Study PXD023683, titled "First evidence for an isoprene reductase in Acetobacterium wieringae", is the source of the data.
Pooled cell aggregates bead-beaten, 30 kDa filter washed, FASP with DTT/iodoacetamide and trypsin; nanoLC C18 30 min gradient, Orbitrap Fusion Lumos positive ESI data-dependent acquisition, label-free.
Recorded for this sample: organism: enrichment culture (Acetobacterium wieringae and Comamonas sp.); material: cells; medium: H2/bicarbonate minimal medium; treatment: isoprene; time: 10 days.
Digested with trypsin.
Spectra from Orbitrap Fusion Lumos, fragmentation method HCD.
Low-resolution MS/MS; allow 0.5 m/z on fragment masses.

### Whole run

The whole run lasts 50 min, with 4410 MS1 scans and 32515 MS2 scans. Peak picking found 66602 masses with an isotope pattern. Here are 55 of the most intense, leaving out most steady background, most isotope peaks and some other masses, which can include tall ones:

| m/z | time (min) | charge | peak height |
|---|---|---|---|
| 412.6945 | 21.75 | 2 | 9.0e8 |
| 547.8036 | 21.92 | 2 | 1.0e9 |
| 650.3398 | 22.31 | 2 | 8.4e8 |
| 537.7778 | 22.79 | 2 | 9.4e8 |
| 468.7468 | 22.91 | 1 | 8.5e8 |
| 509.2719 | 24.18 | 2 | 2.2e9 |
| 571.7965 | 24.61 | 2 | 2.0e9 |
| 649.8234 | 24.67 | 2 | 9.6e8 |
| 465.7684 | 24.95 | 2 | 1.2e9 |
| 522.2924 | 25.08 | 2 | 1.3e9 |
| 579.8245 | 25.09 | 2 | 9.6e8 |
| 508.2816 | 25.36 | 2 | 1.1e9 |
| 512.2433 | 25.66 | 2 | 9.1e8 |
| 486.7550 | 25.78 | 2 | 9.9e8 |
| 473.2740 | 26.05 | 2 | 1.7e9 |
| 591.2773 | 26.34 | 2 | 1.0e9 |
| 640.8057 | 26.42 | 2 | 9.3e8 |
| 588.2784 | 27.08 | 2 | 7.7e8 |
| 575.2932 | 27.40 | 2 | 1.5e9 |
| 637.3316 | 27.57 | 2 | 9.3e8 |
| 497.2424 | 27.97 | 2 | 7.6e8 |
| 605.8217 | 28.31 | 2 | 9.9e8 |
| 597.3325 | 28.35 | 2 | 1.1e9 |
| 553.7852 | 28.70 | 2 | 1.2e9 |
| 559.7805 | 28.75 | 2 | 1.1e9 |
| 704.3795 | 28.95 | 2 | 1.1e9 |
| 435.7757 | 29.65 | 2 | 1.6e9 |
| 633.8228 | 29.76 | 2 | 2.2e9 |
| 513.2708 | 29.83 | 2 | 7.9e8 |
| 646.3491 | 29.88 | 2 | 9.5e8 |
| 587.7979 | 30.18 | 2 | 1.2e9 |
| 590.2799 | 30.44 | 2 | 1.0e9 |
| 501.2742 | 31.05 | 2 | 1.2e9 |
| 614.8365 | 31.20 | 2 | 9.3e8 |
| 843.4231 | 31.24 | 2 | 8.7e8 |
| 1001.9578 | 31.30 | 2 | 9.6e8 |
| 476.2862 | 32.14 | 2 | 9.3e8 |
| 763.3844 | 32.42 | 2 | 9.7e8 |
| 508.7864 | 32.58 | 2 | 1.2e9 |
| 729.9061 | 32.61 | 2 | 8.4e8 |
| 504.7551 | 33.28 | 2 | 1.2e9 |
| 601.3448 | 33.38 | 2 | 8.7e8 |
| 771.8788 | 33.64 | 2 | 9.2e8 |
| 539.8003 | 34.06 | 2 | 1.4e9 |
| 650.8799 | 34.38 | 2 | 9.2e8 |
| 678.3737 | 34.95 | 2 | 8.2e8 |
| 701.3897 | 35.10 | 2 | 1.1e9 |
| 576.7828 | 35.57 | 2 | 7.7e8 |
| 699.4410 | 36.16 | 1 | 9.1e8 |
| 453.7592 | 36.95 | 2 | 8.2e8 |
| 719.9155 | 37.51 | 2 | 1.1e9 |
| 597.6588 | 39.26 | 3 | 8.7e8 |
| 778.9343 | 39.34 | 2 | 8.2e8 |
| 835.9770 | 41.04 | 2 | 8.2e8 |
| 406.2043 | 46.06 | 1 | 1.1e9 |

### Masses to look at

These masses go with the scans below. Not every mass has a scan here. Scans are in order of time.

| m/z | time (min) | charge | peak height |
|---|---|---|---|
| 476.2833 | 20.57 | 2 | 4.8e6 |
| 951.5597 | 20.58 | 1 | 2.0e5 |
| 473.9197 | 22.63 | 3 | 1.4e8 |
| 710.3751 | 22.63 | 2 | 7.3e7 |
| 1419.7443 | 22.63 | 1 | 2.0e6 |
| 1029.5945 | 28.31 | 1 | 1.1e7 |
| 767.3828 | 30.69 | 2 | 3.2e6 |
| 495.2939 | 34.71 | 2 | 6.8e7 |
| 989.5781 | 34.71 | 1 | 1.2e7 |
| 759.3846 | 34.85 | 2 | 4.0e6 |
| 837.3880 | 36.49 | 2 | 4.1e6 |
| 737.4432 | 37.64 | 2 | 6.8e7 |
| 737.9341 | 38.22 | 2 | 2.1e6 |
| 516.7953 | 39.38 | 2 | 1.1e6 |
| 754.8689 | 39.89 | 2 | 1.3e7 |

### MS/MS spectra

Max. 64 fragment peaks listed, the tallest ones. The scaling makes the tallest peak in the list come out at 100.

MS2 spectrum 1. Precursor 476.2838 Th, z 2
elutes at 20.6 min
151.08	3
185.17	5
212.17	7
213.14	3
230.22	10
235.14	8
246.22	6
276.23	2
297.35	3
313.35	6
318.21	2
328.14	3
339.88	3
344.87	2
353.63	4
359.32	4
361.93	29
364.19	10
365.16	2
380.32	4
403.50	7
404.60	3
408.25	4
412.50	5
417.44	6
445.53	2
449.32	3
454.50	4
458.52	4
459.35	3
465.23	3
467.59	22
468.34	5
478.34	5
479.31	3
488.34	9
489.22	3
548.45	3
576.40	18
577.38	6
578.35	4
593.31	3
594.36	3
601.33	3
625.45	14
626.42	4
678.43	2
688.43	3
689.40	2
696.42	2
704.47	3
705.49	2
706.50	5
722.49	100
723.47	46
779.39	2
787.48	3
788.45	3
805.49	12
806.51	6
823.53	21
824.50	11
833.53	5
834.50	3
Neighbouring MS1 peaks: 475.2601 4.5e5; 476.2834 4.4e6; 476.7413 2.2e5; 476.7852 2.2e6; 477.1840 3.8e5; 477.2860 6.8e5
Candidates, best first:
- KTPHEIVK [0.99]
Marked peaks:
151.08	3 ?
185.17	5 ?
212.17	7 b2-H2O+
213.14	3 ?
230.22	10 b2+
235.14	8 ?
246.22	6 y2+
276.23	2 ?
297.35	3 ?
313.35	6 ?
318.21	2 ?
328.14	3 ?
339.88	3 ?
344.87	2 ?
353.63	4 ?
359.32	4 y3+
361.93	29 y6++
364.19	10 ?
365.16	2 ?
380.32	4 ?
403.50	7 ?
404.60	3 ?
408.25	4 ?
412.50	5 ?
417.44	6 ?
445.53	2 ?
449.32	3 ?
454.50	4 ?
458.52	4 ?
459.35	3 ?
465.23	3 ?
467.59	22 parent-H2O++
468.34	5 ?
478.34	5 ?
479.31	3 ?
488.34	9 y4+
489.22	3 y4+ M+1
548.45	3 ?
576.40	18 b5-NH3+
577.38	6 b5-NH3+ M+1
578.35	4 ?
593.31	3 b5+
594.36	3 ?
601.33	3 ?
625.45	14 y5+
626.42	4 y5+ M+1
678.43	2 ?
688.43	3 b6-H2O+
689.40	2 ?
696.42	2 ?
704.47	3 y6-H2O+
705.49	2 ?
706.50	5 b6+
722.49	100 y6+
723.47	46 y6+ M+1
779.39	2 ?
787.48	3 b7-H2O+
788.45	3 b7-NH3+
805.49	12 b7+
806.51	6 ?
823.53	21 y7+
824.50	11 y7+ M+1
833.53	5 ?
834.50	3 ?

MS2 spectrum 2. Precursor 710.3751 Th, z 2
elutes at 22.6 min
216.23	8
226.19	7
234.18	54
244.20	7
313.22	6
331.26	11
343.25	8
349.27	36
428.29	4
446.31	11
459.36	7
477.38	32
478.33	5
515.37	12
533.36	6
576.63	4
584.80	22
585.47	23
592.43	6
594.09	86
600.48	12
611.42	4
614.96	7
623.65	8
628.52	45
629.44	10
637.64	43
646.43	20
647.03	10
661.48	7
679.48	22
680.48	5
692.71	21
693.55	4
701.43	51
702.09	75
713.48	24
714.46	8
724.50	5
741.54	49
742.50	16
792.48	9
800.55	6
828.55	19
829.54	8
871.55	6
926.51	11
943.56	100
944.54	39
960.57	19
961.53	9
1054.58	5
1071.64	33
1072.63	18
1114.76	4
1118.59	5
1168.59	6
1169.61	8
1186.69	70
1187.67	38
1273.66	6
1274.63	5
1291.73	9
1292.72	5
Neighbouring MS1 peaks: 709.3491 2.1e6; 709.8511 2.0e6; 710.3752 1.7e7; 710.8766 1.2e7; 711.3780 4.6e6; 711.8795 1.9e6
Candidates, best first:
- RGEATIISDKDSK [0.99]
Marked peaks:
216.23	8 y2-H2O+
226.19	7 ?
234.18	54 y2+
244.20	7 ?
313.22	6 ?
331.26	11 y3-H2O+ or y6-H2O++
343.25	8 b3+
349.27	36 y3+
428.29	4 ?
446.31	11 ?
459.36	7 y4-H2O+
477.38	32 y4+
478.33	5 y4+ M+1
515.37	12 b5+
533.36	6 ?
576.63	4 ?
584.80	22 ?
585.47	23 ?
592.43	6 y5+
594.09	86 b11++
600.48	12 a6+
611.42	4 b6-NH3+
614.96	7 ?
623.65	8 ?
628.52	45 b6+
629.44	10 b6+ M+1
637.64	43 b12++
646.43	20 ?
647.03	10 ?
661.48	7 y6-H2O+
679.48	22 y6+
680.48	5 y6+ M+1
692.71	21 ?
693.55	4 ?
701.43	51 parent-H2O++
702.09	75 ?
713.48	24 a7+
714.46	8 ?
724.50	5 b7-NH3+
741.54	49 b7+
742.50	16 b7+ M+1
792.48	9 y7+
800.55	6 a8+
828.55	19 b8+
829.54	8 b8+ M+1
871.55	6 ?
926.51	11 b9-NH3+
943.56	100 b9+
944.54	39 b9+ M+1
960.57	19 ?
961.53	9 ?
1054.58	5 b10-NH3+
1071.64	33 b10+
1072.63	18 b10+ M+1
1114.76	4 ?
1118.59	5 ?
1168.59	6 b11-H2O+
1169.61	8 b11-NH3+
1186.69	70 b11+
1187.67	38 b11+ M+1
1273.66	6 b12+
1274.63	5 b12+ M+1
1291.73	9 ?
1292.72	5 ?

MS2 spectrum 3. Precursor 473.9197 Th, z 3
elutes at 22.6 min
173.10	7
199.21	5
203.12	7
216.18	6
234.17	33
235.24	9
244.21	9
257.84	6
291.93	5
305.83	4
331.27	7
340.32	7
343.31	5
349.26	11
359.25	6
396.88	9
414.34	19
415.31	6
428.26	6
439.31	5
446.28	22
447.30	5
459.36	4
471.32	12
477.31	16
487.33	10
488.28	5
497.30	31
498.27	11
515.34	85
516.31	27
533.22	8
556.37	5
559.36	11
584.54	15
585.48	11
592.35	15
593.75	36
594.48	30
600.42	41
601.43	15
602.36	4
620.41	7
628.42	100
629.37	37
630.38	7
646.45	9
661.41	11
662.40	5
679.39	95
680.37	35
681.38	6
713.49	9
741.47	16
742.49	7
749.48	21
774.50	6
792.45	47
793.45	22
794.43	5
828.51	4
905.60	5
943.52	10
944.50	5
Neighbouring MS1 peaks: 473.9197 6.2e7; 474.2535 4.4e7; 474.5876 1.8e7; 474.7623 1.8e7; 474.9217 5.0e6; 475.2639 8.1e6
Same neutral mass as scan 2, at another charge and at about the same time. Recurring here: that scan's b9+, b11++, y2+, y3+, y4+, y5+, y6+ and y7+.
Candidates, best first:
- RGEATIISDKDSK [0.99]
Marked peaks:
173.10	7 ?
199.21	5 ?
203.12	7 ?
216.18	6 y2-H2O+
234.17	33 y2+
235.24	9 ?
244.21	9 ?
257.84	6 ?
291.93	5 ?
305.83	4 ?
331.27	7 ?
340.32	7 y6++
343.31	5 b3+
349.26	11 y3+
359.25	6 ?
396.88	9 y7++
414.34	19 b4+
415.31	6 b4+ M+1
428.26	6 ?
439.31	5 ?
446.28	22 ?
447.30	5 ?
459.36	4 y4-H2O+
471.32	12 ?
477.31	16 y4+
487.33	10 a5+
488.28	5 ?
497.30	31 b5-H2O+
498.27	11 ?
515.34	85 b5+
516.31	27 b5+ M+1
533.22	8 ?
556.37	5 ?
559.36	11 ?
584.54	15 ?
585.48	11 ?
592.35	15 y5+
593.75	36 b11++
594.48	30 ?
600.42	41 ?
601.43	15 ?
602.36	4 ?
620.41	7 ?
628.42	100 b6+
629.37	37 b6+ M+1
630.38	7 ?
646.45	9 ?
661.41	11 y6-H2O+
662.40	5 ?
679.39	95 y6+
680.37	35 y6+ M+1
681.38	6 ?
713.49	9 ?
741.47	16 b7+
742.49	7 b7+ M+1
749.48	21 ?
774.50	6 y7-H2O+
792.45	47 y7+
793.45	22 y7+ M+1
794.43	5 ?
828.51	4 b8+
905.60	5 y8+
943.52	10 b9+
944.50	5 b9+ M+1

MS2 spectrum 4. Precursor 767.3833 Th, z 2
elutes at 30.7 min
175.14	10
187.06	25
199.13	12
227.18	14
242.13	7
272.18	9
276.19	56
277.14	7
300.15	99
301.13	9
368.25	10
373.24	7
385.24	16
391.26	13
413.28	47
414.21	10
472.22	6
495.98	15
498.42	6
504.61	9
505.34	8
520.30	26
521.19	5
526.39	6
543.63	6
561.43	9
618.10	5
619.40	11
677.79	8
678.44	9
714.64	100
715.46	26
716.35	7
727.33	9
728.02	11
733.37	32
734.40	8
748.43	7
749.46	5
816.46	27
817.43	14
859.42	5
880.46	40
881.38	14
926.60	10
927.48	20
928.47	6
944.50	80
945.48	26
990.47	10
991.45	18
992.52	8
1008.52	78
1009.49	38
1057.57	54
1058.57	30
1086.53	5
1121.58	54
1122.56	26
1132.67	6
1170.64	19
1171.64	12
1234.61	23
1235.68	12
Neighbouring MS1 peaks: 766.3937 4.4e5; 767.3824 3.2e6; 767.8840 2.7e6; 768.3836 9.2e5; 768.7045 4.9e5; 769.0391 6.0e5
Candidates, best first:
- GEILIQM[+15.9949]NVEDTR [0.99]
Marked peaks:
175.14	10 y1+
187.06	25 b2+
199.13	12 ?
227.18	14 ?
242.13	7 ?
272.18	9 a3+
276.19	56 y2+
277.14	7 ?
300.15	99 b3+
301.13	9 ?
368.25	10 ?
373.24	7 y3-H2O+
385.24	16 a4+
391.26	13 y3+
413.28	47 b4+
414.21	10 b4+ M+1
472.22	6 ?
495.98	15 ?
498.42	6 a5+
504.61	9 ?
505.34	8 ?
520.30	26 y4+
521.19	5 y4+ M+1
526.39	6 b5+
543.63	6 ?
561.43	9 y9++
618.10	5 y10++
619.40	11 y5+
677.79	8 ?
678.44	9 ?
714.64	100 ?
715.46	26 ?
716.35	7 ?
727.33	9 ?
728.02	11 ?
733.37	32 y6+
734.40	8 y6+ M+1
748.43	7 ?
749.46	5 ?
816.46	27 ?
817.43	14 ?
859.42	5 ?
880.46	40 y7+
881.38	14 y7+ M+1
926.60	10 ?
927.48	20 ?
928.47	6 ?
944.50	80 ?
945.48	26 ?
990.47	10 y8-H2O+
991.45	18 y8-NH3+
992.52	8 y8-NH3+ M+1
1008.52	78 y8+
1009.49	38 y8+ M+1
1057.57	54 ?
1058.57	30 ?
1086.53	5 ?
1121.58	54 y9+
1122.56	26 y9+ M+1
1132.67	6 ?
1170.64	19 ?
1171.64	12 ?
1234.61	23 y10+
1235.68	12 y10+ M+1

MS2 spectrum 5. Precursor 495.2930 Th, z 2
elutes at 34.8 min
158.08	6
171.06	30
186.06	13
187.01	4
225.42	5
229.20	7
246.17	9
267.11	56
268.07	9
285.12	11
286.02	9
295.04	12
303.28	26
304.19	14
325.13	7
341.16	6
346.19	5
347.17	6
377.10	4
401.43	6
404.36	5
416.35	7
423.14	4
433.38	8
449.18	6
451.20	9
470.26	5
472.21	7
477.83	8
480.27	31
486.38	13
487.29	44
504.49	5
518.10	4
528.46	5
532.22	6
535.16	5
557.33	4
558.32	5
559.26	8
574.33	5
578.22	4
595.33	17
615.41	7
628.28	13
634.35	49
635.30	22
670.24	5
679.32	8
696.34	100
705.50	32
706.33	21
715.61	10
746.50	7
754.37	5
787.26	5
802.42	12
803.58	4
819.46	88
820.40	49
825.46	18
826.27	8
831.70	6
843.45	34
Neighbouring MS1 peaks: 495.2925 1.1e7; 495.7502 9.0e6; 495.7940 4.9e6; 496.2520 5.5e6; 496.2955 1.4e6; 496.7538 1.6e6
Candidates, best first:
- GINAFALGVK [0.99]
Marked peaks:
158.08	6 ?
171.06	30 b2+
186.06	13 ?
187.01	4 ?
225.42	5 ?
229.20	7 y2-NH3+
246.17	9 y2+
267.11	56 b3-H2O+
268.07	9 ?
285.12	11 b3+
286.02	9 ?
295.04	12 ?
303.28	26 y3+
304.19	14 ?
325.13	7 ?
341.16	6 ?
346.19	5 ?
347.17	6 ?
377.10	4 ?
401.43	6 ?
404.36	5 ?
416.35	7 y4+
423.14	4 ?
433.38	8 ?
449.18	6 ?
451.20	9 ?
470.26	5 y5-NH3+
472.21	7 ?
477.83	8 ?
480.27	31 ?
486.38	13 parent-H2O++
487.29	44 y5+
504.49	5 ?
518.10	4 ?
528.46	5 ?
532.22	6 ?
535.16	5 ?
557.33	4 b6-NH3+
558.32	5 ?
559.26	8 ?
574.33	5 b6+
578.22	4 ?
595.33	17 ?
615.41	7 ?
628.28	13 ?
634.35	49 y6+
635.30	22 y6+ M+1
670.24	5 b7-NH3+
679.32	8 ?
696.34	100 ?
705.50	32 y7+
706.33	21 ?
715.61	10 ?
746.50	7 ?
754.37	5 ?
787.26	5 ?
802.42	12 y8-NH3+
803.58	4 y8-NH3+ M+1
819.46	88 y8+
820.40	49 y8+ M+1
825.46	18 b9-H2O+
826.27	8 b9-H2O+ M+1
831.70	6 ?
843.45	34 b9+

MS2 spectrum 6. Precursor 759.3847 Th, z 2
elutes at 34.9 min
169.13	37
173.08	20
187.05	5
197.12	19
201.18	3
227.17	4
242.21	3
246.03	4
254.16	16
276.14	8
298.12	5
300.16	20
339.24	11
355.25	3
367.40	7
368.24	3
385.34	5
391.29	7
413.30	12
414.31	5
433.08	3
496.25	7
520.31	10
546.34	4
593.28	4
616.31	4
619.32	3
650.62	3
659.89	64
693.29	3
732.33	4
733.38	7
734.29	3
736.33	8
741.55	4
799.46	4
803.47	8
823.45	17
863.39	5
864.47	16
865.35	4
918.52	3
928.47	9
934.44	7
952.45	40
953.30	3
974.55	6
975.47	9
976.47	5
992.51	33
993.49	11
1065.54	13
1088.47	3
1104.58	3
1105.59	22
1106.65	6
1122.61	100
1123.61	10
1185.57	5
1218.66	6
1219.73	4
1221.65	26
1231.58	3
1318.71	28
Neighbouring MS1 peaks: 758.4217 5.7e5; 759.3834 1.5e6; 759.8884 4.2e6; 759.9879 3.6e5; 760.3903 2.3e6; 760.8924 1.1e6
Relative to scan 4, the neutral mass is about 16.00 Da lighter. The peaks in common include scan 4's b2+, b3+, b4+, y2+, y3+, y4+, y5+ and y6+. Moved by the same mass: scan 4's y7+ to 864.47, y8+ to 992.51, y9+ to 1105.59, y10+ to 1218.66.
Candidates, best first:
- GEILIQMNVEDTR [0.99]
Marked peaks:
169.13	37 b2-H2O+
173.08	20 ?
187.05	5 b2+
197.12	19 ?
201.18	3 ?
227.17	4 ?
242.21	3 ?
246.03	4 ?
254.16	16 ?
276.14	8 y2+
298.12	5 ?
300.16	20 b3+
339.24	11 ?
355.25	3 ?
367.40	7 y6++
368.24	3 ?
385.34	5 a4+
391.29	7 y3+
413.30	12 b4+
414.31	5 b4+ M+1
433.08	3 ?
496.25	7 ?
520.31	10 y4+
546.34	4 ?
593.28	4 ?
616.31	4 ?
619.32	3 y5+
650.62	3 ?
659.89	64 ?
693.29	3 ?
732.33	4 ?
733.38	7 y6+
734.29	3 y6+ M+1
736.33	8 ?
741.55	4 ?
799.46	4 ?
803.47	8 ?
823.45	17 ?
863.39	5 ?
864.47	16 y7+
865.35	4 y7+ M+1
918.52	3 ?
928.47	9 ?
934.44	7 ?
952.45	40 ?
953.30	3 ?
974.55	6 y8-H2O+
975.47	9 y8-NH3+
976.47	5 y8-NH3+ M+1
992.51	33 y8+
993.49	11 y8+ M+1
1065.54	13 ?
1088.47	3 y9-NH3+
1104.58	3 ?
1105.59	22 y9+
1106.65	6 y9+ M+1
1122.61	100 ?
1123.61	10 ?
1185.57	5 ?
1218.66	6 y10+
1219.73	4 y10+ M+1
1221.65	26 ?
1231.58	3 ?
1318.71	28 ?

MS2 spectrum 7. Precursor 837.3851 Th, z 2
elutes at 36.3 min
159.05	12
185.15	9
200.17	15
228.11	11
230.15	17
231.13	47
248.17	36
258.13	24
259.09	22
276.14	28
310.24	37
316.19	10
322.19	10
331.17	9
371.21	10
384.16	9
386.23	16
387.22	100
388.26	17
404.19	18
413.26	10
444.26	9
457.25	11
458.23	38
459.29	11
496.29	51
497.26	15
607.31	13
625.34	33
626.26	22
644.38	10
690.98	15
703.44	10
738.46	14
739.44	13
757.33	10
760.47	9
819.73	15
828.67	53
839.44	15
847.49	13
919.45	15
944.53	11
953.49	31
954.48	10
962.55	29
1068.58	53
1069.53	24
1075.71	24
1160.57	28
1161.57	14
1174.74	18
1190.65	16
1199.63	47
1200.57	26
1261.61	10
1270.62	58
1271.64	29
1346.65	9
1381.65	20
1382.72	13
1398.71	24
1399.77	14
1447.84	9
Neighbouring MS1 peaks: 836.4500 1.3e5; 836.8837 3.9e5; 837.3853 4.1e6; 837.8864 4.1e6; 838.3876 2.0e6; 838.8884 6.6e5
Candidates, best first:
- QFQAMDNTLEWYK [0.99]
Marked peaks:
159.05	12 imm. W
185.15	9 ?
200.17	15 ?
228.11	11 ?
230.15	17 ?
231.13	47 ?
248.17	36 a2+
258.13	24 b2-H2O+
259.09	22 ?
276.14	28 b2+
310.24	37 y2+
316.19	10 ?
322.19	10 ?
331.17	9 ?
371.21	10 ?
384.16	9 ?
386.23	16 b3-H2O+
387.22	100 b3-NH3+
388.26	17 b3-NH3+ M+1
404.19	18 b3+
413.26	10 ?
444.26	9 ?
457.25	11 b4-H2O+
458.23	38 b4-NH3+
459.29	11 b4-NH3+ M+1
496.29	51 y3+
497.26	15 y3+ M+1
607.31	13 y4-H2O+
625.34	33 y4+
626.26	22 ?
644.38	10 ?
690.98	15 ?
703.44	10 ?
738.46	14 y5+
739.44	13 ?
757.33	10 ?
760.47	9 ?
819.73	15 ?
828.67	53 parent-H2O++
839.44	15 y6+
847.49	13 ?
919.45	15 b8-NH3+
944.53	11 ?
953.49	31 y7+
954.48	10 y7+ M+1
962.55	29 ?
1068.58	53 y8+
1069.53	24 y8+ M+1
1075.71	24 ?
1160.57	28 b10-H2O+
1161.57	14 ?
1174.74	18 ?
1190.65	16 ?
1199.63	47 y9+
1200.57	26 y9+ M+1
1261.61	10 ?
1270.62	58 y10+
1271.64	29 y10+ M+1
1346.65	9 b11-H2O+
1381.65	20 y11-NH3+
1382.72	13 y11-NH3+ M+1
1398.71	24 y11+
1399.77	14 y11+ M+1
1447.84	9 ?

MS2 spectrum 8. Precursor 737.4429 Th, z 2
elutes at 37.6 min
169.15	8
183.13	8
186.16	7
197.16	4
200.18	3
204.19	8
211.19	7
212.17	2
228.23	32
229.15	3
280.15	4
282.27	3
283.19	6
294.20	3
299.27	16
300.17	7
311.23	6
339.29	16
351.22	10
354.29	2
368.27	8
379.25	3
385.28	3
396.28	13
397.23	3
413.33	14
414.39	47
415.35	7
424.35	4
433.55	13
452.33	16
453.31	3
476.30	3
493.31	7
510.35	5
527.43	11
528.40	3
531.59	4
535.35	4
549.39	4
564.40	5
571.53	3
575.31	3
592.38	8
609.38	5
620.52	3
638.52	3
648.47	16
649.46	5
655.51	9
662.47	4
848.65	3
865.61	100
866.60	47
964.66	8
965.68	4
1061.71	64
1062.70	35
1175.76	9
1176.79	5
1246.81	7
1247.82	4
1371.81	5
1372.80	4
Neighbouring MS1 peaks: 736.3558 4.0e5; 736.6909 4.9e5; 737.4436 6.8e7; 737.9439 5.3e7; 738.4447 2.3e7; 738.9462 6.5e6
Candidates, best first:
- LNANPVPIQLPIGK [0.99]
Marked peaks:
169.15	8 ?
183.13	8 ?
186.16	7 y2-H2O+
197.16	4 ?
200.18	3 a2+
204.19	8 y2+
211.19	7 b2-NH3+
212.17	2 ?
228.23	32 b2+
229.15	3 ?
280.15	4 ?
282.27	3 b3-NH3+
283.19	6 ?
294.20	3 ?
299.27	16 b3+
300.17	7 ?
311.23	6 ?
339.29	16 ?
351.22	10 ?
354.29	2 ?
368.27	8 ?
379.25	3 ?
385.28	3 a4+
396.28	13 b4-NH3+
397.23	3 ?
413.33	14 b4+
414.39	47 y4+
415.35	7 y4+ M+1
424.35	4 ?
433.55	13 y8++
452.33	16 ?
453.31	3 ?
476.30	3 ?
493.31	7 b5-NH3+
510.35	5 ?
527.43	11 y5+
528.40	3 y5+ M+1
531.59	4 y10++
535.35	4 ?
549.39	4 ?
564.40	5 ?
571.53	3 ?
575.31	3 ?
592.38	8 b6-NH3+
609.38	5 b6+
620.52	3 ?
638.52	3 y6-NH3+
648.47	16 ?
649.46	5 ?
655.51	9 y6+
662.47	4 ?
848.65	3 y8-NH3+
865.61	100 y8+
866.60	47 y8+ M+1
964.66	8 y9+
965.68	4 y9+ M+1
1061.71	64 y10+
1062.70	35 y10+ M+1
1175.76	9 y11+
1176.79	5 y11+ M+1
1246.81	7 y12+
1247.82	4 y12+ M+1
1371.81	5 ?
1372.80	4 ?

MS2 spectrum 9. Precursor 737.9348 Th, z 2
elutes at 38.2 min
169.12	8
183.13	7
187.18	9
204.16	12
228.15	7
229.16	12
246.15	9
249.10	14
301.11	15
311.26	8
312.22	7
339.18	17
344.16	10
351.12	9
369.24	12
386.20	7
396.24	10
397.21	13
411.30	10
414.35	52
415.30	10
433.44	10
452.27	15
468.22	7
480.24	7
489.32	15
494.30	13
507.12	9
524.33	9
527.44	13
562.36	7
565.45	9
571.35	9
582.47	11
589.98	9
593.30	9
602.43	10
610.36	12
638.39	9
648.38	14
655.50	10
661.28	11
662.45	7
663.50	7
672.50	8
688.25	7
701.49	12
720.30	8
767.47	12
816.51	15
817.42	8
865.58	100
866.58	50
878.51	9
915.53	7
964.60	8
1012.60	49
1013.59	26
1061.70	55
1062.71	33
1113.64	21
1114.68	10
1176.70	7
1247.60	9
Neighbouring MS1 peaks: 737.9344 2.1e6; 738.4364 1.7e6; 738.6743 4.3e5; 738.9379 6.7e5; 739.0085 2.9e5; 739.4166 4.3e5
Compared with scan 8, this peptide measures about 0.98 Da heavier. Recurring here: that scan's y2+, y4+, y5+, y6+, y8+, y8++, y9+ and y10+.
Candidates, best first:
- LN[+0.9840]ANPVPIQLPIGK [0.70]
- LNAN[+0.9840]PVPIQLPIGK [0.30]
Marked peaks (top candidate):
169.12	8 ?
183.13	7 ?
187.18	9 y2-NH3+
204.16	12 y2+
228.15	7 ?
229.16	12 b2+
246.15	9 ?
249.10	14 ?
301.11	15 ?
311.26	8 ?
312.22	7 ?
339.18	17 ?
344.16	10 ?
351.12	9 ?
369.24	12 ?
386.20	7 a4+
396.24	10 b4-H2O+
397.21	13 b4-NH3+
411.30	10 ?
414.35	52 y4+
415.30	10 y4+ M+1
433.44	10 y8++
452.27	15 ?
468.22	7 ?
480.24	7 ?
489.32	15 ?
494.30	13 b5-NH3+
507.12	9 ?
524.33	9 ?
527.44	13 y5+
562.36	7 ?
565.45	9 ?
571.35	9 ?
582.47	11 ?
589.98	9 ?
593.30	9 b6-NH3+
602.43	10 ?
610.36	12 b6+
638.39	9 y6-NH3+
648.38	14 ?
655.50	10 y6+
661.28	11 ?
662.45	7 ?
663.50	7 ?
672.50	8 ?
688.25	7 ?
701.49	12 ?
720.30	8 ?
767.47	12 ?
816.51	15 ?
817.42	8 ?
865.58	100 y8+
866.58	50 y8+ M+1
878.51	9 ?
915.53	7 ?
964.60	8 y9+
1012.60	49 ?
1013.59	26 ?
1061.70	55 y10+
1062.71	33 y10+ M+1
1113.64	21 ?
1114.68	10 ?
1176.70	7 ?
1247.60	9 ?

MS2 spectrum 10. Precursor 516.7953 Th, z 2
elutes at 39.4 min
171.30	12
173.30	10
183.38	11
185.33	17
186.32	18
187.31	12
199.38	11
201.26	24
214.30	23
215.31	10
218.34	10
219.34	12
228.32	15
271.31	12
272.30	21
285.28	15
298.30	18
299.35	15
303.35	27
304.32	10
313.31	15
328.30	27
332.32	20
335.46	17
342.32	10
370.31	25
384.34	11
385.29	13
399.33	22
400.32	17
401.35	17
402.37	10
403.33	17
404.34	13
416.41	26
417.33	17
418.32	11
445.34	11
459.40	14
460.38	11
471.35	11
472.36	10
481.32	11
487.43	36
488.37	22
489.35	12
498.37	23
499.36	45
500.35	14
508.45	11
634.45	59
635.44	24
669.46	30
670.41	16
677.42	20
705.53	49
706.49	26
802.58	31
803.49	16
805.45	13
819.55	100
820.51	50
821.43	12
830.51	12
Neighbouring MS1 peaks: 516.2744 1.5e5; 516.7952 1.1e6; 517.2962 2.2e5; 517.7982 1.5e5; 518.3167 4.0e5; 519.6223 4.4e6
Relative to scan 5, this peptide measures about 43.00 Da heavier. Shared peaks include that scan's y3+, y4+, y5+, y6+, y7+ and y8+. Moved by the same mass: scan 5's b2+ to 214.30, b3+ to 328.30.
Candidates, best first:
- [+43.0058]-GINAFALGVK [0.70]
- none of these [0.30]
Marked peaks:
171.30	12 ?
173.30	10 ?
183.38	11 ?
185.33	17 ?
186.32	18 a2+
187.31	12 ?
199.38	11 ?
201.26	24 ?
214.30	23 b2+
215.31	10 ?
218.34	10 ?
219.34	12 ?
228.32	15 y2-H2O+
271.31	12 ?
272.30	21 ?
285.28	15 y3-H2O+
298.30	18 ?
299.35	15 ?
303.35	27 y3+
304.32	10 ?
313.31	15 ?
328.30	27 b3+
332.32	20 ?
335.46	17 ?
342.32	10 ?
370.31	25 ?
384.34	11 ?
385.29	13 ?
399.33	22 b4+
400.32	17 ?
401.35	17 ?
402.37	10 ?
403.33	17 ?
404.34	13 ?
416.41	26 y4+
417.33	17 ?
418.32	11 ?
445.34	11 ?
459.40	14 ?
460.38	11 ?
471.35	11 ?
472.36	10 ?
481.32	11 ?
487.43	36 y5+
488.37	22 ?
489.35	12 ?
498.37	23 ?
499.36	45 ?
500.35	14 ?
508.45	11 ?
634.45	59 y6+
635.44	24 y6+ M+1
669.46	30 ?
670.41	16 ?
677.42	20 ?
705.53	49 y7+
706.49	26 y7+ M+1
802.58	31 y8-NH3+
803.49	16 y8-NH3+ M+1
805.45	13 ?
819.55	100 y8+
820.51	50 y8+ M+1
821.43	12 ?
830.51	12 ?

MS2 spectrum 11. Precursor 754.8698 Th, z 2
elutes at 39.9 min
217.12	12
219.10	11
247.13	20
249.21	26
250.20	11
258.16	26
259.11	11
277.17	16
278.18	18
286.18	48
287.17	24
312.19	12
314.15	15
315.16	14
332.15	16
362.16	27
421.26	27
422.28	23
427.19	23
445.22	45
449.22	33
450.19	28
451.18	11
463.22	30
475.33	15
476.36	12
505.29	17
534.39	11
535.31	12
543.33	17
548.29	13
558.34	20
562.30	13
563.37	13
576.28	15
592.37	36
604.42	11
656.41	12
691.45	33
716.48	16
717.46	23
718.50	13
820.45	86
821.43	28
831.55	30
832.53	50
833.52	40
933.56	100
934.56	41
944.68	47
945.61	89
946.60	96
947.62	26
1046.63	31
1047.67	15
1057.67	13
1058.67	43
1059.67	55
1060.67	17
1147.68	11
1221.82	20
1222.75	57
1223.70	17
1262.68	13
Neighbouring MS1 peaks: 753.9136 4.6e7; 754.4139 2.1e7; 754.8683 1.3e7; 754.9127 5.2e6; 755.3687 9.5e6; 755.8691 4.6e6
Candidates, best first:
- MDDTLIEVSNLMK [0.99]
Marked peaks:
217.12	12 ?
219.10	11 a2+
247.13	20 b2+
249.21	26 ?
250.20	11 ?
258.16	26 ?
259.11	11 ?
277.17	16 ?
278.18	18 y2+
286.18	48 ?
287.17	24 ?
312.19	12 ?
314.15	15 ?
315.16	14 ?
332.15	16 ?
362.16	27 b3+
421.26	27 ?
422.28	23 ?
427.19	23 ?
445.22	45 b4-H2O+
449.22	33 ?
450.19	28 ?
451.18	11 ?
463.22	30 b4+
475.33	15 ?
476.36	12 ?
505.29	17 y4+
534.39	11 ?
535.31	12 ?
543.33	17 ?
548.29	13 a5+
558.34	20 b5-H2O+
562.30	13 ?
563.37	13 ?
576.28	15 b5+
592.37	36 y5+
604.42	11 ?
656.41	12 ?
691.45	33 y6+
716.48	16 ?
717.46	23 ?
718.50	13 ?
820.45	86 y7+
821.43	28 y7+ M+1
831.55	30 ?
832.53	50 ?
833.52	40 ?
933.56	100 y8+
934.56	41 y8+ M+1
944.68	47 ?
945.61	89 ?
946.60	96 ?
947.62	26 ?
1046.63	31 y9+
1047.67	15 y9+ M+1
1057.67	13 ?
1058.67	43 ?
1059.67	55 ?
1060.67	17 ?
1147.68	11 y10+
1221.82	20 ?
1222.75	57 ?
1223.70	17 ?
1262.68	13 y11+

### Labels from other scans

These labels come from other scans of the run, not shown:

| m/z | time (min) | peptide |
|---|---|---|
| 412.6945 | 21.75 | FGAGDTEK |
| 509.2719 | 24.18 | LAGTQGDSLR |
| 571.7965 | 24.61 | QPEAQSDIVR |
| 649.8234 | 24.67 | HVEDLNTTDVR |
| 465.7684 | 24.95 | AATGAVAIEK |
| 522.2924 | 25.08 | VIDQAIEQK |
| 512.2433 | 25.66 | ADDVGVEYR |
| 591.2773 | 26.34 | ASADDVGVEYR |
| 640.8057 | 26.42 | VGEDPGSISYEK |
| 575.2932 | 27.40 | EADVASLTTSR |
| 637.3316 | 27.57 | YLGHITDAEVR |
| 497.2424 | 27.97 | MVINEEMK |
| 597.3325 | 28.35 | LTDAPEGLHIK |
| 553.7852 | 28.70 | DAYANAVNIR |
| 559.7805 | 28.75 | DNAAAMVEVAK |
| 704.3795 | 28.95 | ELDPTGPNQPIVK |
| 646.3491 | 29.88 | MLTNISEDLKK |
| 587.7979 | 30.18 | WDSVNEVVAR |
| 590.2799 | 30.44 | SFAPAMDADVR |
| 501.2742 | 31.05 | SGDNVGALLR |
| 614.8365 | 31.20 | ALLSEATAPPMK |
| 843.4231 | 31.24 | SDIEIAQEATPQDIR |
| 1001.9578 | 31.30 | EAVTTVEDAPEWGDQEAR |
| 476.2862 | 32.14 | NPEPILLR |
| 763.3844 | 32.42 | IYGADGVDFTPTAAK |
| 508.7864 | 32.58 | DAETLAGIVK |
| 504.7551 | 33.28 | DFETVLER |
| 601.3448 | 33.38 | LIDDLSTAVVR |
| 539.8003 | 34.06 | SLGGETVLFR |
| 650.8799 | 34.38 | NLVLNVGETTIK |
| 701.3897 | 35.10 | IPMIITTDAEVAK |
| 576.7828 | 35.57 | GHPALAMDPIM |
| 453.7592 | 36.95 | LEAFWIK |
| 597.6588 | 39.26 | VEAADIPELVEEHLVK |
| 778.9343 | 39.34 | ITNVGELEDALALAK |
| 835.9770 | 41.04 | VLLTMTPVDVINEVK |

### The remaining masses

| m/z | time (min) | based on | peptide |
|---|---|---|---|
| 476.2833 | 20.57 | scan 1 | KTPHEIVK |
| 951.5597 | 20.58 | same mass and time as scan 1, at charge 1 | KTPHEIVK |
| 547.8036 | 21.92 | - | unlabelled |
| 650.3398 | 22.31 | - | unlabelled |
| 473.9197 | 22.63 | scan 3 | RGEATIISDKDSK |
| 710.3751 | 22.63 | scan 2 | RGEATIISDKDSK |
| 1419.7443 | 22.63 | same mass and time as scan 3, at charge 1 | RGEATIISDKDSK |
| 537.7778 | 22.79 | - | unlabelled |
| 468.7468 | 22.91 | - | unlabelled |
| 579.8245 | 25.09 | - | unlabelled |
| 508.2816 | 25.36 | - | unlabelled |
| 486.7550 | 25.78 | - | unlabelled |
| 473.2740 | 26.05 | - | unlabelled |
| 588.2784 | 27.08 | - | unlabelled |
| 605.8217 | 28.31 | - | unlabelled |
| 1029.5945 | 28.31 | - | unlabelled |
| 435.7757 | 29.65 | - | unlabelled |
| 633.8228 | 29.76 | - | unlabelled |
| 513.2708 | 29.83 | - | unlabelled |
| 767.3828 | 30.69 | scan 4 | GEILIQM[+15.9949]NVEDTR |
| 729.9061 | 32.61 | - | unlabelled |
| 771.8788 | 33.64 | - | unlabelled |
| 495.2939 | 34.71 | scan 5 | GINAFALGVK |
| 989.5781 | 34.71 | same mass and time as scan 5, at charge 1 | GINAFALGVK |
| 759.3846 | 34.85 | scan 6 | GEILIQMNVEDTR |
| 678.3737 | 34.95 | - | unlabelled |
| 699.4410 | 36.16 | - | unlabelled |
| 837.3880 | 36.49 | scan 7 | QFQAMDNTLEWYK |
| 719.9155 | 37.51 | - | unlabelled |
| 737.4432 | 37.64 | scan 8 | LNANPVPIQLPIGK |
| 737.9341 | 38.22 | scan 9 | LN[+0.9840]ANPVPIQLPIGK (site uncertain) |
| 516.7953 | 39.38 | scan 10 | [+43.0058]-GINAFALGVK (uncertain) |
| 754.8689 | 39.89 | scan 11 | MDDTLIEVSNLMK |
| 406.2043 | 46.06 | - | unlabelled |